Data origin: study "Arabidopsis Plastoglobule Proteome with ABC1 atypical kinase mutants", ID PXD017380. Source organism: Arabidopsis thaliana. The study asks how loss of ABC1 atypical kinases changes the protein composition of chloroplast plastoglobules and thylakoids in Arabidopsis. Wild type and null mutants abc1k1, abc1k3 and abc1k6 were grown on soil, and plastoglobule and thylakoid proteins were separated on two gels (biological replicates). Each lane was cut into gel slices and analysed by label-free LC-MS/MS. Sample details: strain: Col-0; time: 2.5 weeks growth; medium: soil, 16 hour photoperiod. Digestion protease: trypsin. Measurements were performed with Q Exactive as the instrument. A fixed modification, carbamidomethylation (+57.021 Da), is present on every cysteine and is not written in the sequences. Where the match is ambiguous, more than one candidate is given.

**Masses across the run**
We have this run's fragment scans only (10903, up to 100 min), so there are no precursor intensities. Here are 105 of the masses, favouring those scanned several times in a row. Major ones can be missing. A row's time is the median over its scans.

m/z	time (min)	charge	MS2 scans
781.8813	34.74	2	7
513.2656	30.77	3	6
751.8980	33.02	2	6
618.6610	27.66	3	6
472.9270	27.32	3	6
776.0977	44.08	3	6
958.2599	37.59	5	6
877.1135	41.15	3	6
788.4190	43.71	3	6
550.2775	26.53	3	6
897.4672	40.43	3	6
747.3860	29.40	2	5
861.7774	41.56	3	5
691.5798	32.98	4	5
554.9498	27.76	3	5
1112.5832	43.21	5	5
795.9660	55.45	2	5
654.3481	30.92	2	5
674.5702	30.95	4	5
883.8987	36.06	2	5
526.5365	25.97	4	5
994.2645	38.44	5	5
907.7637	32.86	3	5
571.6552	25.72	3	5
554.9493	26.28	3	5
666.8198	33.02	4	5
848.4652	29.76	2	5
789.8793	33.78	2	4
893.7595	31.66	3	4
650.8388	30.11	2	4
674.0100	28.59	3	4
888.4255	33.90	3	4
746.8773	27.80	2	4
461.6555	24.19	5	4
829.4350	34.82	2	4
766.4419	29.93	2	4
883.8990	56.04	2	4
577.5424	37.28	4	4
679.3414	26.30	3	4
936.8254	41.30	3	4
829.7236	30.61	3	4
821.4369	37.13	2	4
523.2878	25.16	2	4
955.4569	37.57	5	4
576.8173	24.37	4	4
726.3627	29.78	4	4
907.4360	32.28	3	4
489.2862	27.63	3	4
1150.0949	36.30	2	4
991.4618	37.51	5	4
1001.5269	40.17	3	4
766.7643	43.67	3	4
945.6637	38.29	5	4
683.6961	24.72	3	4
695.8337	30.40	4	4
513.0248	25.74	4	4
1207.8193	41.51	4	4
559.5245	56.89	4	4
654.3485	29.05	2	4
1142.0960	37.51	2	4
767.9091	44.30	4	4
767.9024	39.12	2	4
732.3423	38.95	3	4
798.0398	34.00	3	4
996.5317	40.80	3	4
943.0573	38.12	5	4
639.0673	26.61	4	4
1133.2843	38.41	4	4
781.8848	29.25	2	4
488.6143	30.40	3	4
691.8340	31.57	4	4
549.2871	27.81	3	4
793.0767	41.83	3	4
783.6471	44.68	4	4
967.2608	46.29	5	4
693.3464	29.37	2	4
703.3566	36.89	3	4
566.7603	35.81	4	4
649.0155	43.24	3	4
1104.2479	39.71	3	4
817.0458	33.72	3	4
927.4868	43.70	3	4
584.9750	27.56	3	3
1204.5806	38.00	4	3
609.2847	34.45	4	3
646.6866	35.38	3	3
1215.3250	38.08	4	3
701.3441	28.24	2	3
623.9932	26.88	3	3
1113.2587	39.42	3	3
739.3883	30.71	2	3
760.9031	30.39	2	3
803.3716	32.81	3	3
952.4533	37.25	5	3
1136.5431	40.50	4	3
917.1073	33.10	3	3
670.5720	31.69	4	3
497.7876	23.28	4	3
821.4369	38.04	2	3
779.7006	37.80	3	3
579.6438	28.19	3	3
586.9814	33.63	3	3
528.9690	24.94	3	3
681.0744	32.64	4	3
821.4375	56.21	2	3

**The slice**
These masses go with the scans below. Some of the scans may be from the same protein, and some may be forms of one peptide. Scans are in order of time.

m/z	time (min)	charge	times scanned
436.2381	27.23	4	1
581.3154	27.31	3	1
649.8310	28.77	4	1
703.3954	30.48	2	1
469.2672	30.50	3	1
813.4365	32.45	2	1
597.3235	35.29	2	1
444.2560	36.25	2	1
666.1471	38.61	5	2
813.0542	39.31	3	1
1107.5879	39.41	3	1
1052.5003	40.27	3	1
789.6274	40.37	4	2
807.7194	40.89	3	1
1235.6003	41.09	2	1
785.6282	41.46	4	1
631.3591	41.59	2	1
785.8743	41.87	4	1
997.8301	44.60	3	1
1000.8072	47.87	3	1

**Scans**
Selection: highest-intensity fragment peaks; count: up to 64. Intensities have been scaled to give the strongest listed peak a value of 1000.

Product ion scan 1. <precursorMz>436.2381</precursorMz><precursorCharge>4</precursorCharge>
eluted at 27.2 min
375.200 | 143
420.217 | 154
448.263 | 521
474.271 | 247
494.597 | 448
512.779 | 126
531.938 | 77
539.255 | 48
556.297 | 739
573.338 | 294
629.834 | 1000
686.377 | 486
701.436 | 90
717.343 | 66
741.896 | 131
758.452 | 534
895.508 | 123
Assignments: 375.200 (y3), 474.271 (y4), 573.338 (y5), 701.436 (y6), 758.452 (y7), 895.508 (y8), 448.263 (y8++), 512.779 (y9++), 556.297 (y10++), 629.834 (y11++), 420.217 (y11+++), 686.377 (y12++), 741.896 (y13-NH3++)
Potential peptides:
* LEQLFSEHGKVVEAR	0.99
Source protein: 31 kDa ribonucleoprotein, chloroplastic (CP31A, Q04836)

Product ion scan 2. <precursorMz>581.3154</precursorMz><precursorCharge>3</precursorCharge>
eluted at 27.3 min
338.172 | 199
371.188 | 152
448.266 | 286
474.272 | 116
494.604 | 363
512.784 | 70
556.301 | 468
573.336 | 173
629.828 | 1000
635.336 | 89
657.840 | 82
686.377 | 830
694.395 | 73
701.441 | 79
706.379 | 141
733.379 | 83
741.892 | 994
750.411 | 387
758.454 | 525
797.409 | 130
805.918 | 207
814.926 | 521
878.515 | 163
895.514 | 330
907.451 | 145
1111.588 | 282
The same neutral mass as scan 1, at another charge and at about the same time. Recurring here: scan 1's y6, y7, y8, y8++, y9++, y10++, y11++ and y12++.
Assignments: 474.272 (y4), 573.336 (y5), 701.441 (y6), 758.454 (y7), 895.514 (y8), 448.266 (y8++), 512.784 (y9++), 1111.588 (y10), 556.301 (y10++), 629.828 (y11++), 686.377 (y12++), 750.411 (y13++), 814.926 (y14++), 371.188 (b3), 741.892 (y13-NH3++), 805.918 (y14-H2O++)
Potential peptides:
* LEQLFSEHGKVVEAR	0.99
Source protein: 31 kDa ribonucleoprotein, chloroplastic (CP31A, Q04836)

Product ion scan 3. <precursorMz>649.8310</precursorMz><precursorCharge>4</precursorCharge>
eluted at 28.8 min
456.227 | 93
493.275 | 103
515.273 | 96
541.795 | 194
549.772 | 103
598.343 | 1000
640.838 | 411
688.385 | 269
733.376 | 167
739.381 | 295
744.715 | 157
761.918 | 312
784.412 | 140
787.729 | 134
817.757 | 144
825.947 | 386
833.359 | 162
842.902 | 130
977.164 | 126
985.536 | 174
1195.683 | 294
Assignments: nothing assigned
Potential peptides: unassigned

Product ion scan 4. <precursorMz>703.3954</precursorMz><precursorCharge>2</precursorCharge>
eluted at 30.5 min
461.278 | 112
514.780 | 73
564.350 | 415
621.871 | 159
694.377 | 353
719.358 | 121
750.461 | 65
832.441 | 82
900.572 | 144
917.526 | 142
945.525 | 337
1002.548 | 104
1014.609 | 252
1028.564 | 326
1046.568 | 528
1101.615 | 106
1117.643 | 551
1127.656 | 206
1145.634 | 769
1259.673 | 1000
Assignments: 461.278 (y4), 900.572 (y8), 1014.609 (y9), 564.350 (y10++), 621.871 (y11++), 719.358 (b6), 832.441 (b7), 945.525 (b8), 1046.568 (b9), 1145.634 (b10), 1259.673 (b11), 1028.564 (b9-H2O), 514.780 (b9-H2O++), 917.526 (a8), 1117.643 (a10), 694.377 (parent-H2O++)
Potential peptides:
* YDLNGRLLTVNK	0.99
Source protein: 31 kDa ribonucleoprotein, chloroplastic (CP31A, Q04836)

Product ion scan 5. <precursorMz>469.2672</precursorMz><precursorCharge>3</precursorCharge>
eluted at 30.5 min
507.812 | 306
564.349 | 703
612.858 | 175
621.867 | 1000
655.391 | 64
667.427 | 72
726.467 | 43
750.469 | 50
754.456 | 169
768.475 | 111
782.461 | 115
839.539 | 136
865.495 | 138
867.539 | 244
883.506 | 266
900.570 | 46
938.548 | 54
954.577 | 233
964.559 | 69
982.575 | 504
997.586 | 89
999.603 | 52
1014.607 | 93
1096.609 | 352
Same neutral mass as scan 4, at another charge and at about the same time. Shared peaks include scan 4's y8, y9, y10++ and y11++.
Assignments: 900.570 (y8), 1014.607 (y9), 507.812 (y9++), 564.349 (y10++), 621.867 (y11++), 997.586 (y9-NH3), 612.858 (y11-H2O++)
Potential peptides:
* YDLNGRLLTVNK	0.90
Source protein: 31 kDa ribonucleoprotein, chloroplastic (CP31A, Q04836)

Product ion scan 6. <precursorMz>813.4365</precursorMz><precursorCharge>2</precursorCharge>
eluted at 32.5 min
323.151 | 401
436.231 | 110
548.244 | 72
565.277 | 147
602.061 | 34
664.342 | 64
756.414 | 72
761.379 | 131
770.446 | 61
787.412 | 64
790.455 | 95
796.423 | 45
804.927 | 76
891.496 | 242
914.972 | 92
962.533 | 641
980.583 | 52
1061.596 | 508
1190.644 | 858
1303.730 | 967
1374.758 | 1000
Assignments: 790.455 (y8), 891.496 (y9), 962.533 (y10), 1061.596 (y11), 1190.644 (y12), 1303.730 (y13), 1374.758 (y14), 756.414 (y15++), 323.151 (b3), 436.231 (b4), 565.277 (b5), 664.342 (b6), 548.244 (b5-NH3), 804.927 (parent-NH3++)
Potential peptides:
* NHALEVATSSLASVAR	0.99
Source protein: hypothetical protein (AT9943_LOCUS15162, A0A7G2EYL9)

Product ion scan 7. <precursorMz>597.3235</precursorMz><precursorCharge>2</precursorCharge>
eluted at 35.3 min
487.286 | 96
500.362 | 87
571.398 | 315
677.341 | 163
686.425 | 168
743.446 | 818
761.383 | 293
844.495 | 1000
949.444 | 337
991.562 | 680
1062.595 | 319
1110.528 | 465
Assignments: 500.362 (y4), 571.398 (y5), 686.425 (y6), 743.446 (y7), 844.495 (y8), 991.562 (y9), 1062.595 (y10), 487.286 (y9-H2O++)
Potential peptides:
* MAFTGDAVLIR	0.99
Source protein: Persulfide dioxygenase ETHE1 homolog, mitochondrial (GLY3, Q9C8L4)

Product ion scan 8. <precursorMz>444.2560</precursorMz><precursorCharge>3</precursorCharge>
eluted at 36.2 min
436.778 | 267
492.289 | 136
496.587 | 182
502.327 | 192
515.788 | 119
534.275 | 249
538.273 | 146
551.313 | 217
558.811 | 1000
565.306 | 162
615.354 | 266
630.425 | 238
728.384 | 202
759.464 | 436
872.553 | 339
Assignments: 502.327 (y4), 630.425 (y5), 759.464 (y6), 872.553 (y7), 436.778 (y7++), 558.811 (y9++), 615.354 (y10++), 492.289 (y8-H2O++)
Potential peptides:
* TIDELEKILEK	0.99
Source protein: Uncharacterized protein At5g10460 (At5g10460, Q8RXZ5)

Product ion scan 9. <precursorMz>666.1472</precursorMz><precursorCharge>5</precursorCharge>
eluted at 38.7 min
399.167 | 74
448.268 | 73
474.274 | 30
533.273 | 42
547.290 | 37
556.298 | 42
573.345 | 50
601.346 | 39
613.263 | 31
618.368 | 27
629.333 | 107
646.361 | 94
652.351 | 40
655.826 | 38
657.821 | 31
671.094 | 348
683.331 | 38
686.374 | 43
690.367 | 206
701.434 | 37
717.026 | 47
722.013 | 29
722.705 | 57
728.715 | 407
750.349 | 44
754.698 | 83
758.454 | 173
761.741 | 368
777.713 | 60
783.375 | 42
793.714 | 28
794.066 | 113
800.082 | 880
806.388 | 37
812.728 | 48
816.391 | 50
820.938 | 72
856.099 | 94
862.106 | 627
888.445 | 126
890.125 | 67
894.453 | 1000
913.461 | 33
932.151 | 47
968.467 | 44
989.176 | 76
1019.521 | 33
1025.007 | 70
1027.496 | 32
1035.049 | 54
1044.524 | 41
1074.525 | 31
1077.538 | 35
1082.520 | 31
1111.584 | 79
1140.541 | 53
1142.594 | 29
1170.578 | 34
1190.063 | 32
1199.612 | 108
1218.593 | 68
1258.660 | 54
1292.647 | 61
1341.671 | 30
Relative to scan 2, the neutral mass is about 1584.78 Da heavier. Shared peaks include scan 2's y4, y5, y6, y7, y8++, y10, y10++ and y12++.
Assignments: 474.274 (y4), 573.345 (y5), 701.434 (y6), 758.454 (y7), 448.268 (y8++), 1111.584 (y10), 556.298 (y10++), 1258.660 (y11), 686.374 (y12++), 652.351 (y17+++), 1035.049 (y18++), 690.367 (y18+++), 728.715 (y19+++), 761.741 (y20+++), 1199.612 (y21++), 800.082 (y21+++), 1292.647 (y22++), 862.106 (y22+++), 894.453 (y23+++), 932.151 (y24+++), 989.176 (y26+++), 533.273 (b5), 646.361 (b6), 1044.524 (b9), 547.290 (y10-H2O++), 629.333 (b6-NH3), 1027.496 (b9-NH3), 399.167 (internal PWD), 613.263 (internal PWDVD)
Potential peptides:
* VYVGNLPWDVDNGRLEQLFSEHGKVVEAR	0.99
Source protein: 31 kDa ribonucleoprotein, chloroplastic (CP31A, Q04836)

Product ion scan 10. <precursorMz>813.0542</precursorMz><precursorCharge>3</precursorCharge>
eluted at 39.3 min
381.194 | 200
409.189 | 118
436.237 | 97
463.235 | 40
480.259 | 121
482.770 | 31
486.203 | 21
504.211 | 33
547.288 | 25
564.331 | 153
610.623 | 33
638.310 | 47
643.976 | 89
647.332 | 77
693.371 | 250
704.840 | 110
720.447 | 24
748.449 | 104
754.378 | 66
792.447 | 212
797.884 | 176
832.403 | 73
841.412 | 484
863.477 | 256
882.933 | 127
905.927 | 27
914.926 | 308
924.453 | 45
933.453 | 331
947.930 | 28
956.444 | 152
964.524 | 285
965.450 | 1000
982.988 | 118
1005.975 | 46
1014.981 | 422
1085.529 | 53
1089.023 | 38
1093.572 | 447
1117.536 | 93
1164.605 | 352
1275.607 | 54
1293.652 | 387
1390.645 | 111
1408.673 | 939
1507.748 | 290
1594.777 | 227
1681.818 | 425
Assignments: 436.237 (y3), 564.331 (y4), 693.371 (y5), 792.447 (y6), 863.477 (y7), 964.524 (y8), 482.770 (y8++), 1093.572 (y9), 547.288 (y9++), 1164.605 (y10), 1293.652 (y11), 647.332 (y11++), 1408.673 (y12), 704.840 (y12++), 1507.748 (y13), 754.378 (y13++), 1594.777 (y14), 797.884 (y14++), 1681.818 (y15), 841.412 (y15++), 914.926 (y16++), 965.450 (y17++), 1014.981 (y18++), 409.189 (b4), 832.403 (y15-H2O++), 882.933 (y16-CH4SO++), 905.927 (y16-H2O++), 933.453 (y17-CH4SO++), 956.444 (y17-H2O++), 982.988 (y18-CH4SO++), 1005.975 (y18-H2O++), 381.194 (a4)
Potential peptides:
* GFGFVTM(ox)SSVDEAETAVEKFNR	0.99
Source protein: 31 kDa ribonucleoprotein, chloroplastic (CP31A, Q04836)

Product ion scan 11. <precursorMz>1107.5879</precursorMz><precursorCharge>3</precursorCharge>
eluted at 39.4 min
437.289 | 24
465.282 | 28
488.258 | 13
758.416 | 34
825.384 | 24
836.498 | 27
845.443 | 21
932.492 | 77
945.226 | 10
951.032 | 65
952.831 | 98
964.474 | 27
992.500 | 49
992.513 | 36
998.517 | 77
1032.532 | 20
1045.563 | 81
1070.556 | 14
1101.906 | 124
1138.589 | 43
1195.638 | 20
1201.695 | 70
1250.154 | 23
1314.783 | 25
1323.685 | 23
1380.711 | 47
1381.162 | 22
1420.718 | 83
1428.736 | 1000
Assignments: nothing assigned
Potential peptides: none found

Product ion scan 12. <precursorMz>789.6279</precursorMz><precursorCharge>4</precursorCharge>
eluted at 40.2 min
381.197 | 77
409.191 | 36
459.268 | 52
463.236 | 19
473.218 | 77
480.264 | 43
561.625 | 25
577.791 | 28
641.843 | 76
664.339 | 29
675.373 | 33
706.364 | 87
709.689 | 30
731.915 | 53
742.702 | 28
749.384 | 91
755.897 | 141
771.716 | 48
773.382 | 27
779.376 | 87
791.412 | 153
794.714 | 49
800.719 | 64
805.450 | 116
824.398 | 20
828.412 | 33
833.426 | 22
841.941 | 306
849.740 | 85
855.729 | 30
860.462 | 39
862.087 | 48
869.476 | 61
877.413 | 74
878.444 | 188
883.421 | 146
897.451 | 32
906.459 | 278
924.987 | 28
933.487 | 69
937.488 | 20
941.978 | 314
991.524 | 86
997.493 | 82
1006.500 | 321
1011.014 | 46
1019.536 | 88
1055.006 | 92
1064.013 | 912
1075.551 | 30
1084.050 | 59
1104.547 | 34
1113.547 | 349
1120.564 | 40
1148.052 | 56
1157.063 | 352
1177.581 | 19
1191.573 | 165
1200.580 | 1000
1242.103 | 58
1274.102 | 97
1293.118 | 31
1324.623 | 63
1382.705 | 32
Compared with scan 10, this peptide measures about 718.34 Da heavier. The peaks in common include scan 10's b4. Moved by the same mass, divided by the ion's charge: scan 10's y8++ to 841.941 (y14++ here), y9++ to 906.459 (y15++ here), y11++ to 1006.500 (y17++ here), y12++ to 1064.013 (y18++ here), y13++ to 1113.547 (y19++ here).
Assignments: 459.268 (y4), 577.791 (y9++), 641.843 (y10++), 706.364 (y11++), 755.897 (y12++), 791.412 (y13++), 841.941 (y14++), 561.625 (y14+++), 906.459 (y15++), 941.978 (y16++), 1006.500 (y17++), 1064.013 (y18++), 709.689 (y18+++), 1113.547 (y19++), 742.702 (y19+++), 1157.063 (y20++), 771.716 (y20+++), 1200.580 (y21++), 800.719 (y21+++), 1274.102 (y22++), 849.740 (y22+++), 1324.623 (y23++), 883.421 (y23+++), 409.191 (b4), 833.426 (y14-NH3++), 897.451 (y15-H2O++), 997.493 (y17-H2O++), 1055.006 (y18-H2O++), 1104.547 (y19-H2O++), 1148.052 (y20-H2O++), 1191.573 (y21-H2O++), 1242.103 (y22-CH4SO++), 779.376 (b8-CH4SO), 381.197 (a4)
Potential peptides:
* GFGFVTM(ox)SSVDEAETAVEKFNRYDLNGR	0.99
Source protein: 31 kDa ribonucleoprotein, chloroplastic (CP31A, Q04836)

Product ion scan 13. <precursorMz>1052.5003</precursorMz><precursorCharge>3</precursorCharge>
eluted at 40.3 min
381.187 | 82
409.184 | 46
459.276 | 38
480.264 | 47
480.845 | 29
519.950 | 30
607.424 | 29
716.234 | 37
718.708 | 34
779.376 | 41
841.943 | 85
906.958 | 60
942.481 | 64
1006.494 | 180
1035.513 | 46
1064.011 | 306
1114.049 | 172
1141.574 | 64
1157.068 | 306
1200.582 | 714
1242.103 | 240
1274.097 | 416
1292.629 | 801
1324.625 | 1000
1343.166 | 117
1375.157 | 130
The same neutral mass as scan 12, at another charge and at about the same time. Recurring here: scan 12's y4, y14++, y17++, y18++, y20++, y21++, y22++ and y23++.
Assignments: 459.276 (y4), 841.943 (y14++), 1006.494 (y17++), 1064.011 (y18++), 1157.068 (y20++), 1200.582 (y21++), 1274.097 (y22++), 1324.625 (y23++), 409.184 (b4), 1242.103 (y22-CH4SO++), 1292.629 (y23-CH4SO++), 779.376 (b8-CH4SO)
Potential peptides:
* GFGFVTM(ox)SSVDEAETAVEKFNRYDLNGR	0.90
Source protein: 31 kDa ribonucleoprotein, chloroplastic (CP31A, Q04836)

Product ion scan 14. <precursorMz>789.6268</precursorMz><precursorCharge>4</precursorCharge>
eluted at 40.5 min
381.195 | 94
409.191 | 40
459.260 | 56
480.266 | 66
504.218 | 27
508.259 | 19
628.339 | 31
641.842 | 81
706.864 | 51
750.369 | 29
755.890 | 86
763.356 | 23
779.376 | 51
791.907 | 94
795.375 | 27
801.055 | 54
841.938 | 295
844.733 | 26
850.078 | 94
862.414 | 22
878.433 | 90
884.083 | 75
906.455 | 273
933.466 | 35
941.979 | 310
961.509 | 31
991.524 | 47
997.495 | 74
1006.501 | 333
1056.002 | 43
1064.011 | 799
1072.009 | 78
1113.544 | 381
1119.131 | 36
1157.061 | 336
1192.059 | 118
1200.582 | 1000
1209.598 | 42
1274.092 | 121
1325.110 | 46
Same neutral mass as scan 13, at another charge and at about the same time. Shared peaks include scan 13's b4, y14++, y17++, y18++, y20++, y21++ and y22++.
Assignments: 459.260 (y4), 641.842 (y10++), 755.890 (y12++), 841.938 (y14++), 906.455 (y15++), 941.979 (y16++), 1006.501 (y17++), 1064.011 (y18++), 1113.544 (y19++), 1157.061 (y20++), 1200.582 (y21++), 1274.092 (y22++), 409.191 (b4), 508.259 (b5), 933.466 (y16-NH3++), 997.495 (y17-H2O++), 1192.059 (y21-NH3++), 779.376 (b8-CH4SO), 381.195 (a4), 480.266 (a5)
Potential peptides:
* GFGFVTM(ox)SSVDEAETAVEKFNRYDLNGR	0.99
Source protein: 31 kDa ribonucleoprotein, chloroplastic (CP31A, Q04836)

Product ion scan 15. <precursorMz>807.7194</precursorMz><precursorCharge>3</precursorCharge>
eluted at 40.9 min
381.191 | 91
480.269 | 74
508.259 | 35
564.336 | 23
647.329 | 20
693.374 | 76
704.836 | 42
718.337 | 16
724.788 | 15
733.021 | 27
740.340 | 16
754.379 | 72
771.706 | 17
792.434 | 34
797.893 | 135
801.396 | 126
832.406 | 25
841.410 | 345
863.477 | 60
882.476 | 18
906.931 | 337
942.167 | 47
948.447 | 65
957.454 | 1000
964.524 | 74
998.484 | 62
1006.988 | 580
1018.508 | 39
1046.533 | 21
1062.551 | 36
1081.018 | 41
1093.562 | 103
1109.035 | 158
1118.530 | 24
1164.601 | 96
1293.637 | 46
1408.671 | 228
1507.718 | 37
Against scan 10, this peptide measures about 16.00 Da lighter. Shared peaks include that scan's y11, y11++, y12, y12++, y13, y13++, y14++ and y15++. Shifted by that mass, divided by the ion's charge: scan 10's y16++ to 906.931, y17++ to 957.454, y18++ to 1006.988.
Assignments: 564.336 (y4), 693.374 (y5), 792.434 (y6), 863.477 (y7), 964.524 (y8), 1093.562 (y9), 1164.601 (y10), 1293.637 (y11), 647.329 (y11++), 1408.671 (y12), 704.836 (y12++), 1507.718 (y13), 754.379 (y13++), 797.893 (y14++), 841.410 (y15++), 906.931 (y16++), 957.454 (y17++), 1006.988 (y18++), 1109.035 (y20++), 508.259 (b5), 740.340 (b7), 832.406 (y15-H2O++), 948.447 (y17-H2O++), 998.484 (y18-NH3++)
Potential peptides:
* GFGFVTMSSVDEAETAVEKFNR	0.99
Source protein: 31 kDa ribonucleoprotein, chloroplastic (CP31A, Q04836)

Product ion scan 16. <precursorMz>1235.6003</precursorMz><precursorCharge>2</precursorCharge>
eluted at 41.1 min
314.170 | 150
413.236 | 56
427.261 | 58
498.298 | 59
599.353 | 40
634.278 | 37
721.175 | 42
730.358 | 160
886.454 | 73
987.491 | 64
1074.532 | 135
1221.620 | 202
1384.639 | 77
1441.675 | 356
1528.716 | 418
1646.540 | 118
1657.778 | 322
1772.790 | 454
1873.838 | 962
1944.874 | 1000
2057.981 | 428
Assignments: 730.358 (y6), 886.454 (y8), 987.491 (y9), 1074.532 (y10), 1221.620 (y11), 1384.639 (y12), 1441.675 (y13), 1528.716 (y14), 1657.778 (y15), 1772.790 (y16), 1873.838 (y17), 1944.874 (y18), 2057.981 (y19), 314.170 (b3), 413.236 (b4), 427.261 (internal VDVL)
Potential peptides:
* VVDVLATDESGYFSTGVSFYGTR	0.99
Source protein: Carboxymethylenebutenolidase homolog (At1g35420, F4HYC8)

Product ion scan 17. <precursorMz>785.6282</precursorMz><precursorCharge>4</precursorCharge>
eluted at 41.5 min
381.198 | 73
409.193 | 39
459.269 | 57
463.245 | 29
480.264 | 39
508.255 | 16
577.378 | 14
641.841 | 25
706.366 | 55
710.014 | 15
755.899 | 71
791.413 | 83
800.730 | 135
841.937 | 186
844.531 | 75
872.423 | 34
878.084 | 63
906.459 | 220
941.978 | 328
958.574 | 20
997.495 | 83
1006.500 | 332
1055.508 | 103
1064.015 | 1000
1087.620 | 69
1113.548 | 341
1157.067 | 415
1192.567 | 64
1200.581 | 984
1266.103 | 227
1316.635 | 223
Compared with scan 14, the neutral mass is about 15.99 Da lighter. Shared peaks include scan 14's y14++, y15++, y16++, y17++, y18++, y19++, y20++ and y21++. Shifted by that mass, divided by the ion's charge: that scan's y22++ to 1266.103.
Assignments: 459.269 (y4), 641.841 (y10++), 706.366 (y11++), 755.899 (y12++), 791.413 (y13++), 841.937 (y14++), 906.459 (y15++), 941.978 (y16++), 1006.500 (y17++), 1064.015 (y18++), 1113.548 (y19++), 1157.067 (y20++), 1200.581 (y21++), 800.730 (y21+++), 1266.103 (y22++), 1316.635 (y23++), 878.084 (y23+++), 409.193 (b4), 508.255 (b5), 997.495 (y17-H2O++), 1055.508 (y18-NH3++), 480.264 (a5)
Potential peptides:
* GFGFVTMSSVDEAETAVEKFNRYDLNGR	0.99
Source protein: 31 kDa ribonucleoprotein, chloroplastic (CP31A, Q04836)

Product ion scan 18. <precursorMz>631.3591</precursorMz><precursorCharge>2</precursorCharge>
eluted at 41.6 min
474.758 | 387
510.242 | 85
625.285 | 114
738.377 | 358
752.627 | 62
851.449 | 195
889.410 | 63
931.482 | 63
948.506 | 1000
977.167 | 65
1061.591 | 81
Assignments: 625.285 (y5), 851.449 (y7), 948.506 (y8), 474.758 (y8++), 1061.591 (y9), 931.482 (y8-NH3)
Potential peptides:
* SLLPIIDSFEK	0.99
Source protein: GrpE protein homolog (C24_LOCUS3506, A0A5S9WM58)

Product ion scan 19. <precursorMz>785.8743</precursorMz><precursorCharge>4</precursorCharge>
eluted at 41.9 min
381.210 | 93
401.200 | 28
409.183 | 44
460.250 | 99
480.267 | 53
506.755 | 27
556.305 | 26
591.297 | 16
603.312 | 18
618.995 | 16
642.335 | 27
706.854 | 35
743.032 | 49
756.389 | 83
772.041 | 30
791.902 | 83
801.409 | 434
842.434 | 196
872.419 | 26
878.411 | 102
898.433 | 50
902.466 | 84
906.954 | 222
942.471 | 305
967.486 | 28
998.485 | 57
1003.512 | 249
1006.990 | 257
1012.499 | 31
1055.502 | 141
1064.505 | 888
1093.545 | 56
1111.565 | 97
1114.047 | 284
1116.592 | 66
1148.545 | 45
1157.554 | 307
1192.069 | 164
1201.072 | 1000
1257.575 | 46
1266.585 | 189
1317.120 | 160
Compared with scan 17, this peptide measures about 0.98 Da heavier. Recurring here: scan 17's b4. Shifted by that mass, divided by the ion's charge: that scan's y4 to 460.250, y10++ to 642.335, y11++ to 706.854, y12++ to 756.389, y13++ to 791.902.
Assignments: 460.250 (y4), 642.335 (y10++), 706.854 (y11++), 756.389 (y12++), 791.902 (y13++), 842.434 (y14++), 906.954 (y15++), 942.471 (y16++), 1006.990 (y17++), 1064.505 (y18++), 1114.047 (y19++), 743.032 (y19+++), 1157.554 (y20++), 772.041 (y20+++), 1201.072 (y21++), 1266.585 (y22++), 1317.120 (y23++), 878.411 (y23+++), 409.183 (b4), 898.433 (y15-NH3++), 998.485 (y17-NH3++), 1055.502 (y18-H2O++), 1148.545 (y20-H2O++), 1192.069 (y21-H2O++), 1257.575 (y22-H2O++), 591.297 (b6-H2O)
Potential peptides:
* GFGFVTMSSVDEAETAVEKFNRYDLN(deam)GR	0.90
Source protein: 31 kDa ribonucleoprotein, chloroplastic (CP31A, Q04836)

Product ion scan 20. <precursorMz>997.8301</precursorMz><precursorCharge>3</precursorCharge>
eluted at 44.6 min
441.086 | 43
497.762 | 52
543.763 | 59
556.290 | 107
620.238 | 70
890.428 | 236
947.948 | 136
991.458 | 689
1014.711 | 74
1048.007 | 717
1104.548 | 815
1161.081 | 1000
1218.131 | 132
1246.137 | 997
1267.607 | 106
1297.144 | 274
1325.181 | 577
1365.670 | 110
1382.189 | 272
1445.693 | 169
Assignments: 556.290 (y4), 543.763 (y9++), 890.428 (y15++), 947.948 (y16++), 991.458 (y17++), 1048.007 (y18++), 1104.548 (y19++), 1246.137 (y22++), 1325.181 (y24++), 1382.189 (y25++), 1161.081 (b22++)
Potential peptides:
* NNNGTGLLLLSDVFGFQDSATRDFAYR	0.90
Source protein: Carboxymethylenebutenolidase homolog (At1g35420, F4HYC8)

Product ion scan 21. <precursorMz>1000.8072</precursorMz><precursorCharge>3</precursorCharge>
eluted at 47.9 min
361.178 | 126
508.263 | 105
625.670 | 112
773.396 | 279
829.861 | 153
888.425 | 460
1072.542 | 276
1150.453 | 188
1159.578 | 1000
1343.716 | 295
Assignments: 361.178 (y3), 773.396 (y7), 888.425 (y8), 1072.542 (y10), 1159.578 (y11), 1343.716 (y13), 508.263 (b5)
Potential peptides:
* GFGFVTM(ox)SDVDELNEAISALDGQNLEGR	0.90
Source protein: 31 kDa ribonucleoprotein, chloroplastic (CP31A, Q04836)

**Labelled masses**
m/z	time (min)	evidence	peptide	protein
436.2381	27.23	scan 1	LEQLFSEHGKVVEAR	CP31A
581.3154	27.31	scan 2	LEQLFSEHGKVVEAR	CP31A
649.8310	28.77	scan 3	unknown	-
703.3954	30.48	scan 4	YDLNGRLLTVNK	CP31A
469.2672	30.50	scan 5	YDLNGRLLTVNK	CP31A
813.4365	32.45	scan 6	NHALEVATSSLASVAR	hypothetical protein (A0A7G2EYL9)
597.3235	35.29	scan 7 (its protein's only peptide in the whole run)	MAFTGDAVLIR	GLY3 (rests on one peptide)
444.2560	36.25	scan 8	TIDELEKILEK	Uncharacterized protein At5g10460 (Q8RXZ5)
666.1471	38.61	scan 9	VYVGNLPWDVDNGRLEQLFSEHGKVVEAR	CP31A
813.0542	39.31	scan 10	GFGFVTM(ox)SSVDEAETAVEKFNR	CP31A
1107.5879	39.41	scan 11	unknown	-
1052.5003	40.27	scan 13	GFGFVTM(ox)SSVDEAETAVEKFNRYDLNGR	CP31A
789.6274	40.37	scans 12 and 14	GFGFVTM(ox)SSVDEAETAVEKFNRYDLNGR	CP31A
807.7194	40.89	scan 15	GFGFVTMSSVDEAETAVEKFNR	CP31A
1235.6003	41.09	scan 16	VVDVLATDESGYFSTGVSFYGTR	Carboxymethylenebutenolidase homolog (F4HYC8)
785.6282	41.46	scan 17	GFGFVTMSSVDEAETAVEKFNRYDLNGR	CP31A
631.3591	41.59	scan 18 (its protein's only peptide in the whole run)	SLLPIIDSFEK	GrpE protein homolog (A0A5S9WM58) (rests on one peptide)
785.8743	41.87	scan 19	GFGFVTMSSVDEAETAVEKFNRYDLN(deam)GR	CP31A
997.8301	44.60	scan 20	NNNGTGLLLLSDVFGFQDSATRDFAYR	Carboxymethylenebutenolidase homolog (F4HYC8)
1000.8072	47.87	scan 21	GFGFVTM(ox)SDVDELNEAISALDGQNLEGR	CP31A

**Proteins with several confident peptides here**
- Scans 1, 2, 4, 5, 9, 10, 12, 13, 14, 15, 17, 19 and 21: 6 peptides of 31 kDa ribonucleoprotein, chloroplastic (CP31A, Q04836). These scans cover residues 192-225, 246-274 and 286-313 of its 329 residues.
- Scans 16 and 20: 2 peptides of Carboxymethylenebutenolidase homolog (At1g35420, F4HYC8). These scans cover residues 110-136 and 212-234 of its 315 residues.